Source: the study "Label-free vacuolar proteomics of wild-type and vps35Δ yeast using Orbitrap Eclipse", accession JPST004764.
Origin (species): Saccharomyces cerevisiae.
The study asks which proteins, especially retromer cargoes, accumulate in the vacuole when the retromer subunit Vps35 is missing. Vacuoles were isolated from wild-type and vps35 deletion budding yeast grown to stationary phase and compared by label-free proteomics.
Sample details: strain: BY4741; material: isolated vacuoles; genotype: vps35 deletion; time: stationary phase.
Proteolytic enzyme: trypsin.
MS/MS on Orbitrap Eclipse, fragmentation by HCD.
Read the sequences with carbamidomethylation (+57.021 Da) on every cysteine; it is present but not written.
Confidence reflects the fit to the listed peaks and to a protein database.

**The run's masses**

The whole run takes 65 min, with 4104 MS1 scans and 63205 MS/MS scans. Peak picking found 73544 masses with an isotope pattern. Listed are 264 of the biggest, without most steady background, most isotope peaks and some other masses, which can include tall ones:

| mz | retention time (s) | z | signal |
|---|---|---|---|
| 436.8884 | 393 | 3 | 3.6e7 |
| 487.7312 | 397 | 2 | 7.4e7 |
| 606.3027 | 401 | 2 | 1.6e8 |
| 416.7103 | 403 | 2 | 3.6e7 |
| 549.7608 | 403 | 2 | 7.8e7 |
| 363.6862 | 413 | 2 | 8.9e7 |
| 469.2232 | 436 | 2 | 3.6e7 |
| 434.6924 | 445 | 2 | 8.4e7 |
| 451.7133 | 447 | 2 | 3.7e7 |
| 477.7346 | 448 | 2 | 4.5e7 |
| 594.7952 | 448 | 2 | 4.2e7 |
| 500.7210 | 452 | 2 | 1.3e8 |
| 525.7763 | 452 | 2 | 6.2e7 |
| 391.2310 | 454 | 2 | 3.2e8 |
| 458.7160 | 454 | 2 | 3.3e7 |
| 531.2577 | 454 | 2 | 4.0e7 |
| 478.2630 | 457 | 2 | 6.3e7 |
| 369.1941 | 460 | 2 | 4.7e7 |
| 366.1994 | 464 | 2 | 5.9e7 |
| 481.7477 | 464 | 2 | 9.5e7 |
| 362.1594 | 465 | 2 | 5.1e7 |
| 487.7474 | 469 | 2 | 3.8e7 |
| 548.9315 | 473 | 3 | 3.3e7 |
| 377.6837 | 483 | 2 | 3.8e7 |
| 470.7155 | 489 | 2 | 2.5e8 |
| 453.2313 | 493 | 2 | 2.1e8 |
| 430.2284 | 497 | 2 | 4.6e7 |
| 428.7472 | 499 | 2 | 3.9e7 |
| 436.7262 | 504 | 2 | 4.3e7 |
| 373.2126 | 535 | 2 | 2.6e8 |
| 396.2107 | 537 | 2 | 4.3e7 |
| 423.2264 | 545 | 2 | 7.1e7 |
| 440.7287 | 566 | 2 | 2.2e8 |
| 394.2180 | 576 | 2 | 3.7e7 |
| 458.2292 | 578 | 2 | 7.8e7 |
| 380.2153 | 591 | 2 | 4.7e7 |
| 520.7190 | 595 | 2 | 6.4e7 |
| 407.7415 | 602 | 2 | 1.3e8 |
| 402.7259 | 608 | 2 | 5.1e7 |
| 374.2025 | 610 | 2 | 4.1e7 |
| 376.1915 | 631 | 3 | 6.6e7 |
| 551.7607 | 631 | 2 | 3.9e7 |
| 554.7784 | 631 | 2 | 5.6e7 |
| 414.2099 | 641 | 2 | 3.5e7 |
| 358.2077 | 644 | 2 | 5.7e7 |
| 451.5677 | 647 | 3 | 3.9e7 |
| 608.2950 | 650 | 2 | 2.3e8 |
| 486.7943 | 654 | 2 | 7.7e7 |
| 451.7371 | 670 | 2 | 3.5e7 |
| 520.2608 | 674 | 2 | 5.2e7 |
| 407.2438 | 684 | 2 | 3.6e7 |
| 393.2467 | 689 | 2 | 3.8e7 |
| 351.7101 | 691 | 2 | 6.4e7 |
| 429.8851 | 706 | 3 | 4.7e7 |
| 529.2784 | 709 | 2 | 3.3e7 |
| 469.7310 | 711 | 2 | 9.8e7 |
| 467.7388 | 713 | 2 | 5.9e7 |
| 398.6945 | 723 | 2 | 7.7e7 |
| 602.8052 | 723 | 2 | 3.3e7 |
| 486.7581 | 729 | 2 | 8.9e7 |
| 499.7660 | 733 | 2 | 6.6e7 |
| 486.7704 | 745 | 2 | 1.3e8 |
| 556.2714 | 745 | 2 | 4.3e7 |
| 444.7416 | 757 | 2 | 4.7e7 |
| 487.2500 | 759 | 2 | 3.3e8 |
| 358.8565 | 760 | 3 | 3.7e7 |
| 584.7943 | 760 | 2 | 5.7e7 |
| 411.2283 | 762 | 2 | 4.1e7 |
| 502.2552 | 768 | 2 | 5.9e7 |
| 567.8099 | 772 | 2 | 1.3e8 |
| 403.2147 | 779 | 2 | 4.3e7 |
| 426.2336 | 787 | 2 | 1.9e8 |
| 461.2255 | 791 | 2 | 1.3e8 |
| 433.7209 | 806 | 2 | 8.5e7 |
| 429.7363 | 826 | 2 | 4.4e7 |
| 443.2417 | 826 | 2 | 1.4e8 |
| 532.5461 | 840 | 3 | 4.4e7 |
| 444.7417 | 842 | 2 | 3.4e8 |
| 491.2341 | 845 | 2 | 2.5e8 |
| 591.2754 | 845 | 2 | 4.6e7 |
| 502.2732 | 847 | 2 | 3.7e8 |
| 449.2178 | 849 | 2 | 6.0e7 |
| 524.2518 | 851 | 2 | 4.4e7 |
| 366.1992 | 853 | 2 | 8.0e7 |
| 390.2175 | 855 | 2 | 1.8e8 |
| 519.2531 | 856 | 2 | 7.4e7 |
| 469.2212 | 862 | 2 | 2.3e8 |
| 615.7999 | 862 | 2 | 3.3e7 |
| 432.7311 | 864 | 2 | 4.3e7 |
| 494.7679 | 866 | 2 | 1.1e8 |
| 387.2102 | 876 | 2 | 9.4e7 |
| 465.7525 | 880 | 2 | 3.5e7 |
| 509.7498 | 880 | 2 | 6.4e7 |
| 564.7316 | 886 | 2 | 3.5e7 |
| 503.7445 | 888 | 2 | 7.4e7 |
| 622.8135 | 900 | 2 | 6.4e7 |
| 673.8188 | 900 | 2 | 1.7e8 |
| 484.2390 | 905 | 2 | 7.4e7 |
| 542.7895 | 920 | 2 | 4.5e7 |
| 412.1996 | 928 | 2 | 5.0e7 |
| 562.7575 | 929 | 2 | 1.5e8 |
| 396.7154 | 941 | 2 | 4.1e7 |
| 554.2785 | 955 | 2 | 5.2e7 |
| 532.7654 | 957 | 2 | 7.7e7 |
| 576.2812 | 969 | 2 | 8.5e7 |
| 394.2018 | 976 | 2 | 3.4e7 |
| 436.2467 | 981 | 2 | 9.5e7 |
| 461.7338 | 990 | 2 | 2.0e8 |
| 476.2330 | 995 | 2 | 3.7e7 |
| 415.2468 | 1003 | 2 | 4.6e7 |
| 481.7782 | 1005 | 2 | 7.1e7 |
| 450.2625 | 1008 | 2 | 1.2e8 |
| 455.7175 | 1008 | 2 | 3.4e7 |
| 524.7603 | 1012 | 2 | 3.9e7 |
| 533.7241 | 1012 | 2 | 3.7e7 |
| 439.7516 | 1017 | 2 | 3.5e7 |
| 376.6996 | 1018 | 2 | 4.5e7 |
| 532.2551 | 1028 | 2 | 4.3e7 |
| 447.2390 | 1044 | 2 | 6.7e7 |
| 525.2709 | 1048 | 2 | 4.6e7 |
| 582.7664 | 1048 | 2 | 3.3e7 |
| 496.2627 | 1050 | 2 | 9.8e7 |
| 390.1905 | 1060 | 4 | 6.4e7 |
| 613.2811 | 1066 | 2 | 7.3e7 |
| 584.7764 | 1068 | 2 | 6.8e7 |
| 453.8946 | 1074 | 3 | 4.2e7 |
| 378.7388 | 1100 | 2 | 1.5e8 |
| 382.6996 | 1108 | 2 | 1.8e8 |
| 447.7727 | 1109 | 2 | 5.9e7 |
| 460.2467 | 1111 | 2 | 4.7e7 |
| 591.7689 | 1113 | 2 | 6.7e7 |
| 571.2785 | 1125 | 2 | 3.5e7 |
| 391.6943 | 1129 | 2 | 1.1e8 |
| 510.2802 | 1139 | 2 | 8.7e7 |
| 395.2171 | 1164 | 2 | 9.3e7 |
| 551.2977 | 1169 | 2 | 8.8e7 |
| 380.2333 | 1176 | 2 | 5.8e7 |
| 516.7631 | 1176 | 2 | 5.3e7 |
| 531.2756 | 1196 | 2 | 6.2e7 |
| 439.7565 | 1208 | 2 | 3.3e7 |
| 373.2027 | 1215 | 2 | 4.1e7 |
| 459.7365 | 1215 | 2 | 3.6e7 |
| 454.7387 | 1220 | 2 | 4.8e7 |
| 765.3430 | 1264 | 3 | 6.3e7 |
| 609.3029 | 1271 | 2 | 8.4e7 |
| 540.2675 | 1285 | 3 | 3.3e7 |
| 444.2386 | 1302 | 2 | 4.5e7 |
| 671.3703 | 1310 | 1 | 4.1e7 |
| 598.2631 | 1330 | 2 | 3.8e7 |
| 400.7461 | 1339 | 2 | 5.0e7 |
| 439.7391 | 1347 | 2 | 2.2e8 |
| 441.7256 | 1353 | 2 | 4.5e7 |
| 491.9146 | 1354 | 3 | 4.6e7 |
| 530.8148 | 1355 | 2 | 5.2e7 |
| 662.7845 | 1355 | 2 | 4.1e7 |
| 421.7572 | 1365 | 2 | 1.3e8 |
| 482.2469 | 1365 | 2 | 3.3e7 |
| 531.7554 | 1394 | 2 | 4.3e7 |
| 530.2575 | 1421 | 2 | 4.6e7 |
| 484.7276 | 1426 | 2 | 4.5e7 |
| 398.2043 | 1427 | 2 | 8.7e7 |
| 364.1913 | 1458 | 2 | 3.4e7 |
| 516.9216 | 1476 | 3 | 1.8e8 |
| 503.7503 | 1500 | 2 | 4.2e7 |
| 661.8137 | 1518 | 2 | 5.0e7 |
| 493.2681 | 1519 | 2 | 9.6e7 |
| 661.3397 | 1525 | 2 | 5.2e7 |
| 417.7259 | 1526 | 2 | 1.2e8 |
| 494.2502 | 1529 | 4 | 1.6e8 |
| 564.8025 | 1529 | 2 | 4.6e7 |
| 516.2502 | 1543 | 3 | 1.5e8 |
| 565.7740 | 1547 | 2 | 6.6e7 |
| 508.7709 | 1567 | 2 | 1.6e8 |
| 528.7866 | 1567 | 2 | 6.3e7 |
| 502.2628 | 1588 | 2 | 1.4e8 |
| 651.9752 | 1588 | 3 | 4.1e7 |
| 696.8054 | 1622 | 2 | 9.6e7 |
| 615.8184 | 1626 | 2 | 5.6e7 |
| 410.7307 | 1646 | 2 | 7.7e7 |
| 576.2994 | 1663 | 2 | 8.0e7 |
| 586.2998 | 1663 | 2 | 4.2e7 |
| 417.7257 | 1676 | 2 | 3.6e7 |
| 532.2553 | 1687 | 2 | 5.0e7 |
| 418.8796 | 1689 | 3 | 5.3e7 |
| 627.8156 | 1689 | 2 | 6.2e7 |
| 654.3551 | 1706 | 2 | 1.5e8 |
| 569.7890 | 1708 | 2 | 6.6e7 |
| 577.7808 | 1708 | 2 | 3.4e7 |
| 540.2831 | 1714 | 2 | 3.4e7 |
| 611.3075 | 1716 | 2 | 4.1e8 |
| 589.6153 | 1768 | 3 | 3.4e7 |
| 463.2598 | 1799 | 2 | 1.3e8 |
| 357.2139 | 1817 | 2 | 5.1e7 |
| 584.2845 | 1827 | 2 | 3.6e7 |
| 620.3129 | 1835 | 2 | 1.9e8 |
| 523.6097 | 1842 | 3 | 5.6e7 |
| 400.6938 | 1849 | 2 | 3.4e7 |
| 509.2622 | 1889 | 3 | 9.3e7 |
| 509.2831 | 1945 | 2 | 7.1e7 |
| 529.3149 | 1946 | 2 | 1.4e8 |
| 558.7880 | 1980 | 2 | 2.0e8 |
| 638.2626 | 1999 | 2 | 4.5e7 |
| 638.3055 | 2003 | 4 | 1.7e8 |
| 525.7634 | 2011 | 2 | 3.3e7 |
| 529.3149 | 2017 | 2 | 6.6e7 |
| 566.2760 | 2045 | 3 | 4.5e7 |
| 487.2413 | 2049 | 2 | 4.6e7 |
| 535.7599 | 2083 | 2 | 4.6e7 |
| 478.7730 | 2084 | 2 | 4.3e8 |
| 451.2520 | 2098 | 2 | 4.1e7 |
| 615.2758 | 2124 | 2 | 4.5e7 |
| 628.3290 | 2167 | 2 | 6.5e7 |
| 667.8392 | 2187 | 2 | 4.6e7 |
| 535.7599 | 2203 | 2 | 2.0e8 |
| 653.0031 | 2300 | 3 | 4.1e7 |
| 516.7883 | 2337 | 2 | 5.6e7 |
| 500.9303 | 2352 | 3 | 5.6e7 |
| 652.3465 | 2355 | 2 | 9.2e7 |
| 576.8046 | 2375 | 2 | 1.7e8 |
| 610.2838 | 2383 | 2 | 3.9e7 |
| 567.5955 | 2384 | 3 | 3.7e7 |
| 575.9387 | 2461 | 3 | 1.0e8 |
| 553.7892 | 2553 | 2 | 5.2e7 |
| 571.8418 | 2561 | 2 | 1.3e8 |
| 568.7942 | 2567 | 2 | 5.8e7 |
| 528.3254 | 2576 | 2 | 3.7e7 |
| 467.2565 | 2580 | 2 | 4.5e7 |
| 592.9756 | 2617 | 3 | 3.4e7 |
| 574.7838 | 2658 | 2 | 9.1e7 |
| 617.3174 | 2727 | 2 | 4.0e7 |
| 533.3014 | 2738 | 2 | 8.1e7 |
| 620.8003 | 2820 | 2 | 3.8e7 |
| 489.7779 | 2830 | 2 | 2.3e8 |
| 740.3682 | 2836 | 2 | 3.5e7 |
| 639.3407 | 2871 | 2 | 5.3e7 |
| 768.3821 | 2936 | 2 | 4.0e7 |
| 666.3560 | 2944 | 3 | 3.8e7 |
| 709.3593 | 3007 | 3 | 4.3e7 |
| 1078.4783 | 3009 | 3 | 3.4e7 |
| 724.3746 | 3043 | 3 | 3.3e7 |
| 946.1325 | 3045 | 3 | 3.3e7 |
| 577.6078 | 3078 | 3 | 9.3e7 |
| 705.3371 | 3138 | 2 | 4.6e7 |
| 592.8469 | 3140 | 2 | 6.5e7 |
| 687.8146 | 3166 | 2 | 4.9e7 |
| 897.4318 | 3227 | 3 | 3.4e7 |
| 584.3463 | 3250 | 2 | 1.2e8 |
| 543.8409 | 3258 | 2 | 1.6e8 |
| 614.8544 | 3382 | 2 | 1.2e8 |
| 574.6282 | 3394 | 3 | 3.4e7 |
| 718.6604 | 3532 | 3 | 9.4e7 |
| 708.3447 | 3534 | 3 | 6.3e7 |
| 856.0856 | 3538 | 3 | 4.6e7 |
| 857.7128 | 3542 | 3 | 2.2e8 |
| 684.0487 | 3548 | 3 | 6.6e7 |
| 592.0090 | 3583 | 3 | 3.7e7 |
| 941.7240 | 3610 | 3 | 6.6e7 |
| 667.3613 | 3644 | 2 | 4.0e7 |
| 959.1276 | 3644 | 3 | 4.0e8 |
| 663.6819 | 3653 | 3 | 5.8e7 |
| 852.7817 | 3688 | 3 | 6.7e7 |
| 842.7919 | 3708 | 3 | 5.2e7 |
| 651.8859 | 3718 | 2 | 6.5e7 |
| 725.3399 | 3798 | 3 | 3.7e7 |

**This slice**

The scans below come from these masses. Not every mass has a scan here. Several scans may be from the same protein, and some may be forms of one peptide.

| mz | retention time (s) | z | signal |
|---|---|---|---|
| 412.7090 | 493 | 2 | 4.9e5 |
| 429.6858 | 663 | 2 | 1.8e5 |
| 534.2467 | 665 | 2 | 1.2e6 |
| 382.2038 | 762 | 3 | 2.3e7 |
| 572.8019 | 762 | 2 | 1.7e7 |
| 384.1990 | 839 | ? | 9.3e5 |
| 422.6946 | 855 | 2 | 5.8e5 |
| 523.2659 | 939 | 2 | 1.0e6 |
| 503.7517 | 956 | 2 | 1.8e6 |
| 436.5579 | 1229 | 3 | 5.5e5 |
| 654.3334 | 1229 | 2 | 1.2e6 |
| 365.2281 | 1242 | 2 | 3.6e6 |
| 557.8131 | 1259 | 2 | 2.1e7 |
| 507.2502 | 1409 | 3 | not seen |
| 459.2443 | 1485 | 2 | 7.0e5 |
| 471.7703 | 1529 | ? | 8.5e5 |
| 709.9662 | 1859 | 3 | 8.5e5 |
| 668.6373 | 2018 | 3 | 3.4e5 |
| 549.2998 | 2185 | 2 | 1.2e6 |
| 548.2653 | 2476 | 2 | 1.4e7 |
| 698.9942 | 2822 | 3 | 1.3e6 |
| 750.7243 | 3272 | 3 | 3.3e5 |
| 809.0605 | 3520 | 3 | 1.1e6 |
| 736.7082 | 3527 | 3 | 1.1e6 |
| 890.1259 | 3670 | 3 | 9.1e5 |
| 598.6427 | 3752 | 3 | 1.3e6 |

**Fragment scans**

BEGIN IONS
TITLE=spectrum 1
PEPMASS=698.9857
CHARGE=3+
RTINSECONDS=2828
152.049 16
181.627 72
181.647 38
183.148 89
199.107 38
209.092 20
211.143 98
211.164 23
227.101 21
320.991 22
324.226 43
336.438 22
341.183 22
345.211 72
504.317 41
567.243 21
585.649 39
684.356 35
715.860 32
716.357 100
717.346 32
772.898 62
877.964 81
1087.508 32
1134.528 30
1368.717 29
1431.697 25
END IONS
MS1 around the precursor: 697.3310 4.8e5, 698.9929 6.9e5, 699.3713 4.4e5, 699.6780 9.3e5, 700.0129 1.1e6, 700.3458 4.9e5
Potential peptides: unassigned

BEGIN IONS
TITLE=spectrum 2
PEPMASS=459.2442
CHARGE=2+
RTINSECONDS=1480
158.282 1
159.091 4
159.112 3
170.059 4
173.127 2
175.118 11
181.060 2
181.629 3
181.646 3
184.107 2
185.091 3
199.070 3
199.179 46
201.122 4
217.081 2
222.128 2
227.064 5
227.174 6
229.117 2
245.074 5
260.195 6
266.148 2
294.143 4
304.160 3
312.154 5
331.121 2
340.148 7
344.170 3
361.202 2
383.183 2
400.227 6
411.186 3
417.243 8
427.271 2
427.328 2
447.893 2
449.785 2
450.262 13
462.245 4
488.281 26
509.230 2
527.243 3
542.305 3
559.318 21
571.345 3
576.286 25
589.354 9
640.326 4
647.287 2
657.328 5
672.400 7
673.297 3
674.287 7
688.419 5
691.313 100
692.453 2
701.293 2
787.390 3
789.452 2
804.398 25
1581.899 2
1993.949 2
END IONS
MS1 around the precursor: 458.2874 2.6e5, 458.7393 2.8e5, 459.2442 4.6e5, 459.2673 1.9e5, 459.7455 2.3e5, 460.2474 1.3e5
Potential peptides:
1) LIDNTWR (high)
Protein: Palmitoyltransferase PFA4 (PFA4, Q12006)
Peak identities:
- 159.091: immonium W
- 175.118: y1
- 199.179: a2
- 201.122: internal ID-CO
- 227.174: b2
- 229.117: internal ID
- 331.121: internal DNT
- 344.170: y2-NH3
- 462.245: y3
- 576.286: y4
- 673.297: y5-H2O
- 674.287: y5-NH3
- 691.313: y5
- 804.398: y6

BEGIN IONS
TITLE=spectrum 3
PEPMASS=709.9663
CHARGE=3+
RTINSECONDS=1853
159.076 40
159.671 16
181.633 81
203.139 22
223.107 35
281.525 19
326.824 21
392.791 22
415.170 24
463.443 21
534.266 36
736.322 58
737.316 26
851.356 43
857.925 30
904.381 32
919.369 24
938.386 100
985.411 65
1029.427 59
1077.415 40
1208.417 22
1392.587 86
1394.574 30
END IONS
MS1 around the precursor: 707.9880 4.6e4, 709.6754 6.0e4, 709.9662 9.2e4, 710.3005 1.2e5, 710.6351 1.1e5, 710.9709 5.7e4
Potential peptides:
1) ASYNYHPDELSDSDSNWK (fairly high)
Protein: Uncharacterized membrane protein TOS7 (TOS7, Q08157)
Peak identities:
- 159.076: b2
- 415.170: internal NYH
- 534.266: y4
- 736.322: y6
- 851.356: y7
- 938.386: y8
- 985.411: y16(2+)
- 1077.415: b9
- 1392.587: b12

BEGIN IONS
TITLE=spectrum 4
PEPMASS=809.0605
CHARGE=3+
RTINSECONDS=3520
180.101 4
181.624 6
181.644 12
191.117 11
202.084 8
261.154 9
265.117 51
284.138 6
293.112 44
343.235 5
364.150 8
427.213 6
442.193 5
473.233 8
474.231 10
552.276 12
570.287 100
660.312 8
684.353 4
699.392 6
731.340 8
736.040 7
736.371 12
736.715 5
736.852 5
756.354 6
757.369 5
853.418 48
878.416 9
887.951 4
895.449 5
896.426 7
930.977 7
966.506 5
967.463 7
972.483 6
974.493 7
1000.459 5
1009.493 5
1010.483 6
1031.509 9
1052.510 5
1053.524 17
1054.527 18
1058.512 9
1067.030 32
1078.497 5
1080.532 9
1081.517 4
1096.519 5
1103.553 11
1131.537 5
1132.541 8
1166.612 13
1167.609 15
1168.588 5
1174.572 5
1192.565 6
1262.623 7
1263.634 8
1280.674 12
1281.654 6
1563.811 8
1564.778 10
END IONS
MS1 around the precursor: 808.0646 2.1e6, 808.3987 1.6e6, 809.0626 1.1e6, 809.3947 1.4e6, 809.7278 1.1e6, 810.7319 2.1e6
Potential peptides:
1) YEANSSLEDHILSLPWPPDGGK (high)
Protein: Palmitoyltransferase PFA4 (PFA4, Q12006)
Peak identities:
- 261.154: y3
- 265.117: a2
- 284.138: internal PW
- 293.112: b2
- 364.150: b3
- 427.213: y8(2+)
- 473.233: y5
- 552.276: y6-H2O
- 570.287: y6
- 756.354: y7
- 853.418: y8
- 930.977: y17(2+)
- 966.506: y9
- 974.493: y18(2+)
- 1031.509: y19(2+)
- 1053.524: y10
- 1054.527: y10 M+1
- 1058.512: y20-NH3(2+)
- 1067.030: y20(2+)
- 1131.537: y21(2+)
- 1166.612: y11
- 1167.609: y11 M+1

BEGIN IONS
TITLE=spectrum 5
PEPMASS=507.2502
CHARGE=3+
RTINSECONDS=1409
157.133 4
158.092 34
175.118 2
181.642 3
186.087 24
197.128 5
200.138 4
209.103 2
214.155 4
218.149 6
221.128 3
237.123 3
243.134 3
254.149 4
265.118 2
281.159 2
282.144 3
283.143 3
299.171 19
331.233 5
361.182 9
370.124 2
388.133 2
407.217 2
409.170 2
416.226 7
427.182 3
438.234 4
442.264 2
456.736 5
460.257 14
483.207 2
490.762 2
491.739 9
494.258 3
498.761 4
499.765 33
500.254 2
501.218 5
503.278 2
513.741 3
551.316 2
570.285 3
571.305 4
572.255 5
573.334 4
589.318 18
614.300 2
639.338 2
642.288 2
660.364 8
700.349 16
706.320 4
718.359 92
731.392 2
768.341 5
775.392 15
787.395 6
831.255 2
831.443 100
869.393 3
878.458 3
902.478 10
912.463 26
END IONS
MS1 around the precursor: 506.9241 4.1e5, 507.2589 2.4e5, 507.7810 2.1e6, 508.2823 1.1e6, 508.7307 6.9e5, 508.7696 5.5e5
Potential peptides: not identified

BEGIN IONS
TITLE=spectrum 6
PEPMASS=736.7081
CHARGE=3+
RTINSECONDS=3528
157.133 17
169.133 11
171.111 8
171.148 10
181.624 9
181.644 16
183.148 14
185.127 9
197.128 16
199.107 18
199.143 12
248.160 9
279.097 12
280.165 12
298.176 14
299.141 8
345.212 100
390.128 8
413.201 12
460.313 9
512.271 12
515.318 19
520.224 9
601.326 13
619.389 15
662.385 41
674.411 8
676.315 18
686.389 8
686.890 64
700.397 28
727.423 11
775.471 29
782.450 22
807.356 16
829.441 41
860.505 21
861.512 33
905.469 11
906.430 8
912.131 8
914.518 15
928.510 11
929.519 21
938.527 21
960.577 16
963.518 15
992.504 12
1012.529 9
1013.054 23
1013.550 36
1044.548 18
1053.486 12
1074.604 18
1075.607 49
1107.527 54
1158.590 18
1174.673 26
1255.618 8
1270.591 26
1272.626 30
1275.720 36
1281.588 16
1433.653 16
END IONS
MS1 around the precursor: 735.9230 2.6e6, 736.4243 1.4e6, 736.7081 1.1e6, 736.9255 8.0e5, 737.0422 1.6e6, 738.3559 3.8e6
Potential peptides:
1) TRETLVEYDYYLFGIPTK (high)
Protein: Protein RFS1 (RFS1, P38234)
Peak identities:
- 248.160: y2
- 345.212: y3
- 515.318: y5
- 601.326: b5
- 662.385: y6
- 700.397: b6
- 775.471: y7
- 829.441: b7
- 938.527: y8
- 992.504: b8
- 1107.527: b9
- 1270.591: b10
- 1433.653: b11

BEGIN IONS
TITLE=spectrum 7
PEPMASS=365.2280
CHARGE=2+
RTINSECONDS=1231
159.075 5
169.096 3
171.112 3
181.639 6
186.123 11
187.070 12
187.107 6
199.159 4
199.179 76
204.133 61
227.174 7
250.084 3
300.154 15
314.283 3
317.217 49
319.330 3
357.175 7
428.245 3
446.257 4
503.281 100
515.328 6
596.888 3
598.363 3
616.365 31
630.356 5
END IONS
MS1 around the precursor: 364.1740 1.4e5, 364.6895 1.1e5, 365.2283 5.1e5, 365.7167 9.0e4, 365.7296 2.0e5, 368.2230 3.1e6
Potential peptides:
1) LIGELGK (high)
Protein: Uncharacterized vacuolar membrane protein YNL115C (YNL115C, P53925) (or a close relative)
Peak identities:
- 159.075: internal GE-CO
- 171.112: internal IG
- 186.123: y2-H2O
- 187.070: internal GE
- 187.107: y2-NH3
- 199.179: a2
- 204.133: y2
- 227.174: b2
- 300.154: internal IGE
- 317.217: y3
- 357.175: internal GELG
- 428.245: y4-H2O
- 446.257: y4
- 503.281: y5
- 616.365: y6

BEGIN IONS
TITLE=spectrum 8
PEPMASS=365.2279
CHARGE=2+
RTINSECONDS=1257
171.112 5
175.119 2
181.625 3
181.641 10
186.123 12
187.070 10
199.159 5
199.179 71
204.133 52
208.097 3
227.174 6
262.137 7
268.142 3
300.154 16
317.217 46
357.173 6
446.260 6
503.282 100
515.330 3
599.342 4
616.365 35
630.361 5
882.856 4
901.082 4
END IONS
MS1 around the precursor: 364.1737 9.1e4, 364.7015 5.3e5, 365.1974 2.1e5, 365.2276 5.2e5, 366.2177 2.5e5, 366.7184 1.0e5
Same precursor as scan 7 and at about the same time. The peaks in common include that scan's b2, y2, y3, y4, y5 and y6.
Potential peptides:
1) LIGELGK (high)
Protein: Uncharacterized vacuolar membrane protein YNL115C (YNL115C, P53925) (or a close relative)
Peak identities:
- 171.112: internal IG
- 186.123: y2-H2O
- 187.070: internal GE
- 199.179: a2
- 204.133: y2
- 227.174: b2
- 300.154: internal IGE
- 317.217: y3
- 357.173: internal GELG
- 446.260: y4
- 503.282: y5
- 599.342: y6-NH3
- 616.365: y6

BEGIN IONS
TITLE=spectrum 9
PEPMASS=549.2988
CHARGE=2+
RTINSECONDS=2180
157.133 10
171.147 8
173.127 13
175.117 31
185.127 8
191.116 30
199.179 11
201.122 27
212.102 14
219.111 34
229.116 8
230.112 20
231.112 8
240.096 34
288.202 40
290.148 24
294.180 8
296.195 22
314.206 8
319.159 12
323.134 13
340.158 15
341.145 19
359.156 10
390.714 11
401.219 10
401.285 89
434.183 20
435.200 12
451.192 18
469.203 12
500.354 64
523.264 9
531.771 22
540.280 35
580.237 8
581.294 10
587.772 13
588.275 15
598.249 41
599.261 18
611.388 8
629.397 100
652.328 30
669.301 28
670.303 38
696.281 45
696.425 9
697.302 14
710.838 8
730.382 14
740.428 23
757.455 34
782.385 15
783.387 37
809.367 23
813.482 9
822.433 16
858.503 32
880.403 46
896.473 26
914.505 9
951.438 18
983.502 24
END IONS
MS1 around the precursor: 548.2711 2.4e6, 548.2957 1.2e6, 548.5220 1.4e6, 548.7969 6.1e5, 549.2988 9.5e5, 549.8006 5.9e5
Potential peptides:
1) [Gln->pyro-Glu]-QQTQEVLLR (high)
Protein: Uncharacterized vacuolar membrane protein YNL115C (YNL115C, P53925) (or a close relative)
Peak identities:
- 175.117: y1
- 212.102: a2
- 229.116: internal EV
- 230.112: internal QT
- 240.096: b2
- 288.202: y2
- 323.134: b3-H2O
- 341.145: b3
- 359.156: internal TQE
- 401.285: y3
- 451.192: b4-H2O
- 469.203: b4
- 500.354: y4
- 580.237: b5-H2O
- 598.249: b5
- 611.388: y5-H2O
- 629.397: y5
- 740.428: y6-NH3
- 757.455: y6
- 858.503: y7
Further peaks fit a co-eluting peptide: LSLLAYCQK, 2+, precursor 548.30. Ions: b2 201.122, b3 314.206, y3 435.200, y5 669.301, y6 782.385

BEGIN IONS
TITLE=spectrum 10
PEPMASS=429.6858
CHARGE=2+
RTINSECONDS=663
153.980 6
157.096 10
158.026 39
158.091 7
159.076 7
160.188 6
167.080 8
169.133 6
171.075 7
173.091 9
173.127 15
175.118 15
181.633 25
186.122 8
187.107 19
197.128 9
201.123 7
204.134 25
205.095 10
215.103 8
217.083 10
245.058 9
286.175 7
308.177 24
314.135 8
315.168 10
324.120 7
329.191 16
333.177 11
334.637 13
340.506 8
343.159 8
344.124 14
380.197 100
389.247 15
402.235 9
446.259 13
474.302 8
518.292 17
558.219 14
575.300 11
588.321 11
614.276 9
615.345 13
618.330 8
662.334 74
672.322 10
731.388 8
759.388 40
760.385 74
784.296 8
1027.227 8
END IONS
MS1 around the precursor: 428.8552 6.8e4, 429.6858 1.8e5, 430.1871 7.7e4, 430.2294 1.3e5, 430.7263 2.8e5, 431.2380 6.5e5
Potential peptides: not identified

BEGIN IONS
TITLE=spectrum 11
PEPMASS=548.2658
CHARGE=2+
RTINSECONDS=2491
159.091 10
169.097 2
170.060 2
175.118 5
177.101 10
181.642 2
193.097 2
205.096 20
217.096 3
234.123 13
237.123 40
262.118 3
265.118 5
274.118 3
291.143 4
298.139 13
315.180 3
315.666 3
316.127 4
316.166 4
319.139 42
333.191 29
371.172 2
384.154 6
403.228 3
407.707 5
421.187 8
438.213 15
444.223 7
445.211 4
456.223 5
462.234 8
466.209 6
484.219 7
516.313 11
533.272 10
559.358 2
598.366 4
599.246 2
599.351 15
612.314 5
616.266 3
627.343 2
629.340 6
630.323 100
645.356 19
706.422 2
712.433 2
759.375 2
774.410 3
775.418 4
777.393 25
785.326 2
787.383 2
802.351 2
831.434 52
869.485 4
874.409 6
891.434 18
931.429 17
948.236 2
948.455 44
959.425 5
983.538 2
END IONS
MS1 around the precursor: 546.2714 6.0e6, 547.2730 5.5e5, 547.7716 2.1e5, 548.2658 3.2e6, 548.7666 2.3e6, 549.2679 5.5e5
Potential peptides:
1) FGNFPAEWK (high)
Protein: Protein RFS1 (RFS1, P38234)
Peak identities:
- 159.091: immonium W
- 169.097: internal PA
- 177.101: a2
- 205.096: b2
- 234.123: internal NF-CO
- 262.118: internal NF
- 291.143: a3
- 298.139: internal PAE
- 315.180: y2-H2O
- 315.666: y5(2+)
- 316.127: internal EW
- 316.166: y2-NH3
- 319.139: b3
- 333.191: y2
- 438.213: a4
- 444.223: y3-H2O
- 445.211: y3-NH3
- 462.234: y3
- 466.209: b4
- 484.219: internal PAEW
- 533.272: y4
- 612.314: y5-H2O
- 630.323: y5
- 759.375: y6-H2O
- 777.393: y6
- 874.409: y7-NH3
- 891.434: y7
- 931.429: y8-NH3
- 948.455: y8

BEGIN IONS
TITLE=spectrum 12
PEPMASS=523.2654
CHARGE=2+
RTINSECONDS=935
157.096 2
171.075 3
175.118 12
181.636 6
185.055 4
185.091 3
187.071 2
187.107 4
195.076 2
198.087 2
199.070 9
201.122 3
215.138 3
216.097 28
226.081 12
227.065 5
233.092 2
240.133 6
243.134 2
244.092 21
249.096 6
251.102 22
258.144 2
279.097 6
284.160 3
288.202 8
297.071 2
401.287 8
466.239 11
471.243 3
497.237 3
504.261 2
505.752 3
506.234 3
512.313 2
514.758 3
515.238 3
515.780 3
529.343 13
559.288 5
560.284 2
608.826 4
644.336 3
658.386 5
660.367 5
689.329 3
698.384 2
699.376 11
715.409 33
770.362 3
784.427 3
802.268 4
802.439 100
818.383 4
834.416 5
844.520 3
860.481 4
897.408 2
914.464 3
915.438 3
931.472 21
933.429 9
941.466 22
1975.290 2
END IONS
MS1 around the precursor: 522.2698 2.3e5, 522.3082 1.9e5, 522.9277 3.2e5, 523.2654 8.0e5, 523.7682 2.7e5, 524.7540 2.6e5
Potential peptides:
1) NESGEQLIR (high)
Protein: Palmitoyltransferase PFA4 (PFA4, Q12006)
Peak identities:
- 175.118: y1
- 187.071: internal GE
- 216.097: a2
- 226.081: b2-H2O
- 227.065: b2-NH3
- 244.092: b2
- 288.202: y2
- 401.287: y3
- 466.239: y8(2+)
- 512.313: y4-NH3
- 514.758: precursor-NH3(2+)
- 529.343: y4
- 658.386: y5
- 698.384: y6-NH3
- 715.409: y6
- 784.427: y7-H2O
- 802.439: y7
- 914.464: y8-NH3
- 931.472: y8

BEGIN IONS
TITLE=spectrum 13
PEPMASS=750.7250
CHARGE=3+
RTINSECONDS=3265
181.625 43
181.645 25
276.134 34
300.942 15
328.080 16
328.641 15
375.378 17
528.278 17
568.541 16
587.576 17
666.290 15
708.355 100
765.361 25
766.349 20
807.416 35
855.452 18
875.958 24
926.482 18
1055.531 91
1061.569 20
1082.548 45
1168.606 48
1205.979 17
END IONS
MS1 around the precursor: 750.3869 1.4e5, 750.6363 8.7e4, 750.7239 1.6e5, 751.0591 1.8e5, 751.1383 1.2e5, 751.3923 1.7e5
Potential peptides:
1) KGIEIAGGEAEIFQVPDVSYK (fairly high)
Protein: Protein RFS1 (RFS1, P38234)
Peak identities:
- 276.134: internal FQ
- 528.278: b11(2+)
- 708.355: y6
- 807.416: y7
- 855.452: b9
- 926.482: b10
- 1055.531: b11
- 1082.548: y9
- 1168.606: b12

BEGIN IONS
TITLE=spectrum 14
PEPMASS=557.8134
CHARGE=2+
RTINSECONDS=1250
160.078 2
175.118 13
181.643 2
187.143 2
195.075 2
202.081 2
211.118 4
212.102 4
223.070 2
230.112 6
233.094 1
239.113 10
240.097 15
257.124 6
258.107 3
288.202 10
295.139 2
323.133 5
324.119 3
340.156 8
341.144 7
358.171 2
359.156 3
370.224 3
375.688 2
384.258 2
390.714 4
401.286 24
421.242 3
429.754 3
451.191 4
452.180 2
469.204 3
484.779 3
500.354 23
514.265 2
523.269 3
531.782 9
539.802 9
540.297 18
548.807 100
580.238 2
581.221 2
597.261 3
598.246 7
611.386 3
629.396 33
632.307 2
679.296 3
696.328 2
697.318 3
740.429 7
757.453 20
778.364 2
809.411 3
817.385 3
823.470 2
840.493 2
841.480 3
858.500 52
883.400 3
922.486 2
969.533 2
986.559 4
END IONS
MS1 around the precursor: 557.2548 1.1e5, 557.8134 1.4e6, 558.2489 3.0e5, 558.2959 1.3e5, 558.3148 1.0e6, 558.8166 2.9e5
Against scan 9, the neutral mass is about 17.03 Da heavier. Recurring here: scan 9's y1, y2, y3, y4, y5, y6 and y7. Moved by the same mass: scan 9's b2 to 257.124, b3 to 358.171.
Potential peptides:
1) QQTQEVLLR (high)
Protein: Uncharacterized vacuolar membrane protein YNL115C (YNL115C, P53925) (or a close relative)
Peak identities:
- 175.118: y1
- 212.102: internal QT-H2O
- 230.112: internal QT
- 239.113: b2-H2O
- 240.097: b2-NH3
- 257.124: b2
- 258.107: internal QE
- 288.202: y2
- 340.156: b3-H2O
- 341.144: b3-NH3
- 358.171: b3
- 359.156: internal TQE
- 370.224: y6-H2O(2+)
- 384.258: y3-NH3
- 401.286: y3
- 421.242: y7-NH3(2+)
- 429.754: y7(2+)
- 469.204: b4-NH3
- 484.779: y8-H2O(2+)
- 500.354: y4
- 548.807: precursor-H2O(2+)
- 597.261: b5-H2O
- 598.246: b5-NH3
- 611.386: y5-H2O
- 629.396: y5
- 696.328: b6-H2O
- 697.318: b6-NH3
- 740.429: y6-NH3
- 757.453: y6
- 809.411: b7-H2O
- 840.493: y7-H2O
- 841.480: y7-NH3
- 858.500: y7
- 969.533: y8-NH3
- 986.559: y8

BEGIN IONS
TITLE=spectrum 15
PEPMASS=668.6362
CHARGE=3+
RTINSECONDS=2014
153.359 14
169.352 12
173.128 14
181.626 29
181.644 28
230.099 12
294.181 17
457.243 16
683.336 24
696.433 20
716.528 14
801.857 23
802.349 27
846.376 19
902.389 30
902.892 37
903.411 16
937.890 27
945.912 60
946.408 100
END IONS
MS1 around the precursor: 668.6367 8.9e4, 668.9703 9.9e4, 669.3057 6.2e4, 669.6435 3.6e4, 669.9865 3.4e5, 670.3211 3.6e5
Potential peptides:
1) ISNSAEDDFGREPEYFK (fairly high)
Protein: Alpha-1,3-mannosyltransferase MNT3 (MNT3, P40549)
Peak identities:
- 173.128: a2
- 294.181: y2
- 457.243: y3
- 683.336: y5
- 801.857: y13(2+)
- 902.389: y15(2+)
- 902.892: y15(2+) M+1
- 945.912: y16(2+)
- 946.408: y16(2+) M+1

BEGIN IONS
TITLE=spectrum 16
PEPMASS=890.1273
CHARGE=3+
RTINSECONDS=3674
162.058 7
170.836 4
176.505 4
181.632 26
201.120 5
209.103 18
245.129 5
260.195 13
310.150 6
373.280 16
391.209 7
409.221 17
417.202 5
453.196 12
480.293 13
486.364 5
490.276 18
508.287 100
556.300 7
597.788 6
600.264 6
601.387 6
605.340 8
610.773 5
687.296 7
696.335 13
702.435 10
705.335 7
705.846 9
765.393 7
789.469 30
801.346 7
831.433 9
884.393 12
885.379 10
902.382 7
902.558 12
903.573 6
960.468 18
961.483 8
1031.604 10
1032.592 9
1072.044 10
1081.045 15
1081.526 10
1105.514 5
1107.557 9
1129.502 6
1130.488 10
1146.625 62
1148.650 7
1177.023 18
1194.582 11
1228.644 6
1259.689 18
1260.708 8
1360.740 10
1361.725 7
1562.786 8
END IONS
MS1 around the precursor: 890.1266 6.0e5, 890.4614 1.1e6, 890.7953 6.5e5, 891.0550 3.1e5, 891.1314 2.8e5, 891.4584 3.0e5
Potential peptides:
1) HATVVPPEEFSNTIDELSTDIILK (high)
Protein: Mediator of RNA polymerase II transcription subunit 21 (SRB7, P47822)
Peak identities:
- 209.103: b2
- 260.195: y2
- 310.150: b3
- 373.280: y3
- 391.209: b4-H2O
- 409.221: b4
- 453.196: internal PPEE
- 480.293: a5
- 486.364: y4
- 490.276: b5-H2O
- 508.287: b5
- 597.788: b11(2+)
- 600.264: internal PPEEF
- 601.387: y5
- 605.340: b6
- 687.296: internal PPEEFS
- 696.335: b13-H2O(2+)
- 702.435: y6
- 705.335: b13(2+)
- 789.469: y7
- 831.433: b8
- 902.558: y8
- 960.468: b9
- 1031.604: y9
- 1072.044: y19-H2O(2+)
- 1081.045: y19(2+)
- 1107.557: b10
- 1146.625: y10
- 1194.582: b11
- 1259.689: y11
- 1360.740: y12

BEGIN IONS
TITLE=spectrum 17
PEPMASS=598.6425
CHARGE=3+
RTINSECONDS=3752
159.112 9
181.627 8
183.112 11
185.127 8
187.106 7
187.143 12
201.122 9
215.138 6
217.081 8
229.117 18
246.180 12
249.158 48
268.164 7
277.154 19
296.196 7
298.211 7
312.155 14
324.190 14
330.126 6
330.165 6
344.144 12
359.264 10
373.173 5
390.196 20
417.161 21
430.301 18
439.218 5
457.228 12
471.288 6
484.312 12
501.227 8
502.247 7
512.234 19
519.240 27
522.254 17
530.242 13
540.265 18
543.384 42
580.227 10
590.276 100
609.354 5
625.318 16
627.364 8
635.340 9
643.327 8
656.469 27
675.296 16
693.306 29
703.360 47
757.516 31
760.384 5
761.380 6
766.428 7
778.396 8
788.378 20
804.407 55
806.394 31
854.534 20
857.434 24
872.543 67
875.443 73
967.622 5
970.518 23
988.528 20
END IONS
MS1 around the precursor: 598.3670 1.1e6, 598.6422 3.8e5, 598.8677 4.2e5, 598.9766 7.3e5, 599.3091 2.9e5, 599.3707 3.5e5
Potential peptides:
1) IYSVDDIIATLAENEK (high)
Protein: Protein RFS1 (RFS1, P38234)
Peak identities:
- 159.112: internal SV-CO
- 185.127: internal IA
- 187.106: internal SV
- 187.143: internal TL-CO
- 201.122: internal DI-CO
- 215.138: internal TL
- 229.117: internal DI
- 249.158: a2
- 277.154: b2
- 298.211: internal IIA
- 330.126: internal VDD
- 344.144: internal DDI
- 373.173: y3-NH3
- 390.196: y3
- 417.161: internal SVDD
- 457.228: internal DDII
- 501.227: y4-H2O
- 519.240: y4
- 590.276: y5
- 675.296: b6-H2O
- 693.306: b6
- 703.360: y6
- 778.396: a7
- 788.378: b7-H2O
- 804.407: y7
- 806.394: b7
- 857.434: y8-H2O
- 875.443: y8
- 970.518: y9-H2O
- 988.528: y9

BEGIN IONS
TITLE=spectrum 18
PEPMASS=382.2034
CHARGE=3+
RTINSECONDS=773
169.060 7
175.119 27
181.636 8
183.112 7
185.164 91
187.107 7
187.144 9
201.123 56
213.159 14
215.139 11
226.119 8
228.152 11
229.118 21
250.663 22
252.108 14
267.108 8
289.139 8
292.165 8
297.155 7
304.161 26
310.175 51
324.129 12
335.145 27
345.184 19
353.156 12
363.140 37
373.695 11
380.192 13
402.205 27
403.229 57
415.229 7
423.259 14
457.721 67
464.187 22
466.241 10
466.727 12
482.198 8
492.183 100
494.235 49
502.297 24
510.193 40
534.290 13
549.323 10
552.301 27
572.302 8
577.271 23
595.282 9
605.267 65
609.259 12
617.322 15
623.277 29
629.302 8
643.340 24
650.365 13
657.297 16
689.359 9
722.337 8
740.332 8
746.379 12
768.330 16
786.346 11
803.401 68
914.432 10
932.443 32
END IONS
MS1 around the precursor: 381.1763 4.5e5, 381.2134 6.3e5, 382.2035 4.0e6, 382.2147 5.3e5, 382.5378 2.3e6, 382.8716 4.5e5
Potential peptides:
1) IVEGGHEIYK (high)
Protein: Uncharacterized vacuolar membrane protein YNL115C (YNL115C, P53925) (or a close relative)
Peak identities:
- 185.164: a2
- 213.159: b2
- 252.108: internal GGH
- 292.165: y2-H2O
- 297.155: b6(2+)
- 310.175: y2
- 324.129: internal GHE
- 345.184: y5(2+)
- 373.695: y6(2+)
- 380.192: internal HEI
- 402.205: y7(2+)
- 423.259: y3
- 457.721: y8-H2O(2+)
- 466.727: y8(2+)
- 534.290: y4-H2O
- 552.301: y4
- 689.359: y5
- 746.379: y6
- 803.401: y7
- 914.432: y8-H2O
- 932.443: y8

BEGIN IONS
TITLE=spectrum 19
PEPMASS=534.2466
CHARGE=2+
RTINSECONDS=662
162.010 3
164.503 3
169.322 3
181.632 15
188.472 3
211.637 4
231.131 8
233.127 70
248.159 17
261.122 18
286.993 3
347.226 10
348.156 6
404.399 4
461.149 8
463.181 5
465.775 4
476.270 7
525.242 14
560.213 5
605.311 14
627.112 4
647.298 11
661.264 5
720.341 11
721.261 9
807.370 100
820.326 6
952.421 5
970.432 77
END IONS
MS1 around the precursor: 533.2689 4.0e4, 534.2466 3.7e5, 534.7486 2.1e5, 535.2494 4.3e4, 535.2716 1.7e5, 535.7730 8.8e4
Potential peptides:
1) PYSDEEVTK (high)
Protein: NAD-dependent malic enzyme, mitochondrial (MAE1, P36013)
Peak identities:
- 231.131: y2-NH3
- 233.127: a2
- 248.159: y2
- 261.122: b2
- 347.226: y3
- 348.156: b3
- 461.149: internal SDEE
- 463.181: b4
- 476.270: y4
- 525.242: precursor-H2O(2+)
- 605.311: y5
- 720.341: y6
- 721.261: b6
- 807.370: y7
- 820.326: b7
- 952.421: y8-H2O
- 970.432: y8

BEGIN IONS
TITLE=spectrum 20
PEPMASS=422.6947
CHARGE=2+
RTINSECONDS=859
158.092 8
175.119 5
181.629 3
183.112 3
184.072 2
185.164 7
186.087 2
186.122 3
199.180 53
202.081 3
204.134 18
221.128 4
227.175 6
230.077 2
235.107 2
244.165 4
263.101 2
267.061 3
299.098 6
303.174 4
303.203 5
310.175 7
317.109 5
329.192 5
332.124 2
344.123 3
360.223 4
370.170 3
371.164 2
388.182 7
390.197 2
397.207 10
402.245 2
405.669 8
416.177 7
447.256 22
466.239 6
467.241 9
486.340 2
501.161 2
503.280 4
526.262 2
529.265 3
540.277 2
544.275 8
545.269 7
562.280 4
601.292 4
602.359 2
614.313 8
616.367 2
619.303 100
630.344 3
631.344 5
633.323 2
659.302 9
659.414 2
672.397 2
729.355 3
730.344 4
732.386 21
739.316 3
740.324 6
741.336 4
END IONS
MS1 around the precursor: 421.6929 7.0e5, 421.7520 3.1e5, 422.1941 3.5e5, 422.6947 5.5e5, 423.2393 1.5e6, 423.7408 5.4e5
Potential peptides:
1) NADFSYK (fairly high)
Protein: Protein RFS1 (RFS1, P38234)
Peak identities:
- 158.092: a2
- 186.087: b2
- 310.175: y2
- 397.207: y3
- 526.262: y4-H2O
- 544.275: y4
- 659.302: y5
- 730.344: y6

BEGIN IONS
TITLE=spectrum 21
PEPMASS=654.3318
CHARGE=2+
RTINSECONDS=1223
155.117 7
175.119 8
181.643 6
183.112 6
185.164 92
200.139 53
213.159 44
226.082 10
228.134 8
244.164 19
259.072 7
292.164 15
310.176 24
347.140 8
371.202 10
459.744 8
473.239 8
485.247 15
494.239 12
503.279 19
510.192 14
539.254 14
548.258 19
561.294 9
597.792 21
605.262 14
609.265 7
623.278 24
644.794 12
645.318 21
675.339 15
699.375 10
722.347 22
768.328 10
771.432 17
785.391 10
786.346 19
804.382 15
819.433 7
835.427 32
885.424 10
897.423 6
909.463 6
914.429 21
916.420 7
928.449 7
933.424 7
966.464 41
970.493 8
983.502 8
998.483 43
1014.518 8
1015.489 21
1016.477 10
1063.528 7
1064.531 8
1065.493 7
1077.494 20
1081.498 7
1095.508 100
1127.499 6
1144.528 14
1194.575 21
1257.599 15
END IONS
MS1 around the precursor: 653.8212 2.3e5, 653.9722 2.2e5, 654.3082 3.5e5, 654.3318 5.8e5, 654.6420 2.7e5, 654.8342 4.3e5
Relative to scan 18, the neutral mass is about 163.06 Da heavier. Recurring here: that scan's b2. Shifted by that mass, divided by the ion's charge: scan 18's y2 to 473.239 (y3 here), y7 to 966.464 (y8 here), y8 to 1095.508 (y9 here), y8(2+) to 548.258 (y9(2+) here).
Potential peptides:
1) IVEGGHEIYKY (high)
Protein: Uncharacterized vacuolar membrane protein YNL115C (YNL115C, P53925) (or a close relative)
Peak identities:
- 185.164: a2
- 213.159: b2
- 292.164: y2-H2O
- 310.176: y2
- 473.239: y3
- 539.254: y9-H2O(2+)
- 548.258: y9(2+)
- 597.792: y10(2+)
- 722.347: b7
- 835.427: b8
- 966.464: y8
- 970.493: a9
- 998.483: b9
- 1077.494: y9-H2O
- 1095.508: y9
- 1194.575: y10

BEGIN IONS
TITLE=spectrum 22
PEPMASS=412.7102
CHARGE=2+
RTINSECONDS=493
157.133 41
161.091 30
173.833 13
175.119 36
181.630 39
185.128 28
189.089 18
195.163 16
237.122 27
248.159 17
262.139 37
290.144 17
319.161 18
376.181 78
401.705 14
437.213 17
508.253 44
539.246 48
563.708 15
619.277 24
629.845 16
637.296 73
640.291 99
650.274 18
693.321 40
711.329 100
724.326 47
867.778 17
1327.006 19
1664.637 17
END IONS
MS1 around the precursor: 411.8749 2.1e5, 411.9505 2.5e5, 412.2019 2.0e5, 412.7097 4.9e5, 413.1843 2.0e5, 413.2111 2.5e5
Potential peptides:
1) LATYGGDK (high)
Protein: NAD-dependent malic enzyme, mitochondrial (MAE1, P36013)
Peak identities:
- 157.133: a2
- 185.128: b2
- 262.139: y2
- 319.161: y3
- 376.181: y4
- 539.246: y5
- 640.291: y6
- 693.321: y7-H2O
- 711.329: y7

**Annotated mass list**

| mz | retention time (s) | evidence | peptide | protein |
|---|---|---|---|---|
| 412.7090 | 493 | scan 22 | LATYGGDK | MAE1 |
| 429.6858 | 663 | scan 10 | unknown | - |
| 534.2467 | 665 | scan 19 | PYSDEEVTK | MAE1 |
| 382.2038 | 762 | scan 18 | IVEGGHEIYK | YNL115C (or a close relative) |
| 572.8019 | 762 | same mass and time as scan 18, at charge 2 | IVEGGHEIYK | YNL115C (or a close relative) |
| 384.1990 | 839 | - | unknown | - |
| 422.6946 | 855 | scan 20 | NADFSYK | RFS1 |
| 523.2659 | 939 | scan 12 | NESGEQLIR | PFA4 |
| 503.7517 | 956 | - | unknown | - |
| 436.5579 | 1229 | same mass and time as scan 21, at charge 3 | IVEGGHEIYKY | YNL115C (or a close relative) |
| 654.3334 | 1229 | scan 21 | IVEGGHEIYKY | YNL115C (or a close relative) |
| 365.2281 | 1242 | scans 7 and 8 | LIGELGK | YNL115C (or a close relative) |
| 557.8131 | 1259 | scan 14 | QQTQEVLLR | YNL115C (or a close relative) |
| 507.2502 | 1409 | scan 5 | unknown | - |
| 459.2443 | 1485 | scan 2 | LIDNTWR | PFA4 |
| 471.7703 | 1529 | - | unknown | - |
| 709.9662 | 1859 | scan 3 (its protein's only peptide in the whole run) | ASYNYHPDELSDSDSNWK | TOS7 (rests on one peptide) |
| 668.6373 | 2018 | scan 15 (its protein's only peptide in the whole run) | ISNSAEDDFGREPEYFK | MNT3 (rests on one peptide) |
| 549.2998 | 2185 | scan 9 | [Gln->pyro-Glu]-QQTQEVLLR | YNL115C (or a close relative) |
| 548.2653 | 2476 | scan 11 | FGNFPAEWK | RFS1 |
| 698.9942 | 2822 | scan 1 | unknown | - |
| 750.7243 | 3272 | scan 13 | KGIEIAGGEAEIFQVPDVSYK | RFS1 |
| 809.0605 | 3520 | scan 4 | YEANSSLEDHILSLPWPPDGGK | PFA4 |
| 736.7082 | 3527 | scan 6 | TRETLVEYDYYLFGIPTK | RFS1 |
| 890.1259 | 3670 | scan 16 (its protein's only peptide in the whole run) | HATVVPPEEFSNTIDELSTDIILK | SRB7 (rests on one peptide) |
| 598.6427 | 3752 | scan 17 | IYSVDDIIATLAENEK | RFS1 |

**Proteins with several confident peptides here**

- Scans 2, 4 and 12: 3 peptides of Palmitoyltransferase PFA4 (PFA4, Q12006). These scans cover residues 221-227, 300-321 and 337-345 of its 378 residues.
- Scans 6, 11, 13, 17 and 20: 5 peptides of Protein RFS1 (RFS1, P38234). These scans cover residues 8-44, 62-68 and 71-97 of its 210 residues.
- Scans 7, 8, 9, 14, 18 and 21: 4 peptides of Uncharacterized vacuolar membrane protein YNL115C (YNL115C, P53925). These scans cover residues 610-620 and 625-640 of its 644 residues. Each could also come from a close relative.
- Scans 19 and 22: 2 peptides of NAD-dependent malic enzyme, mitochondrial (MAE1, P36013). These scans cover residues 59-67 and 222-229 of its 669 residues.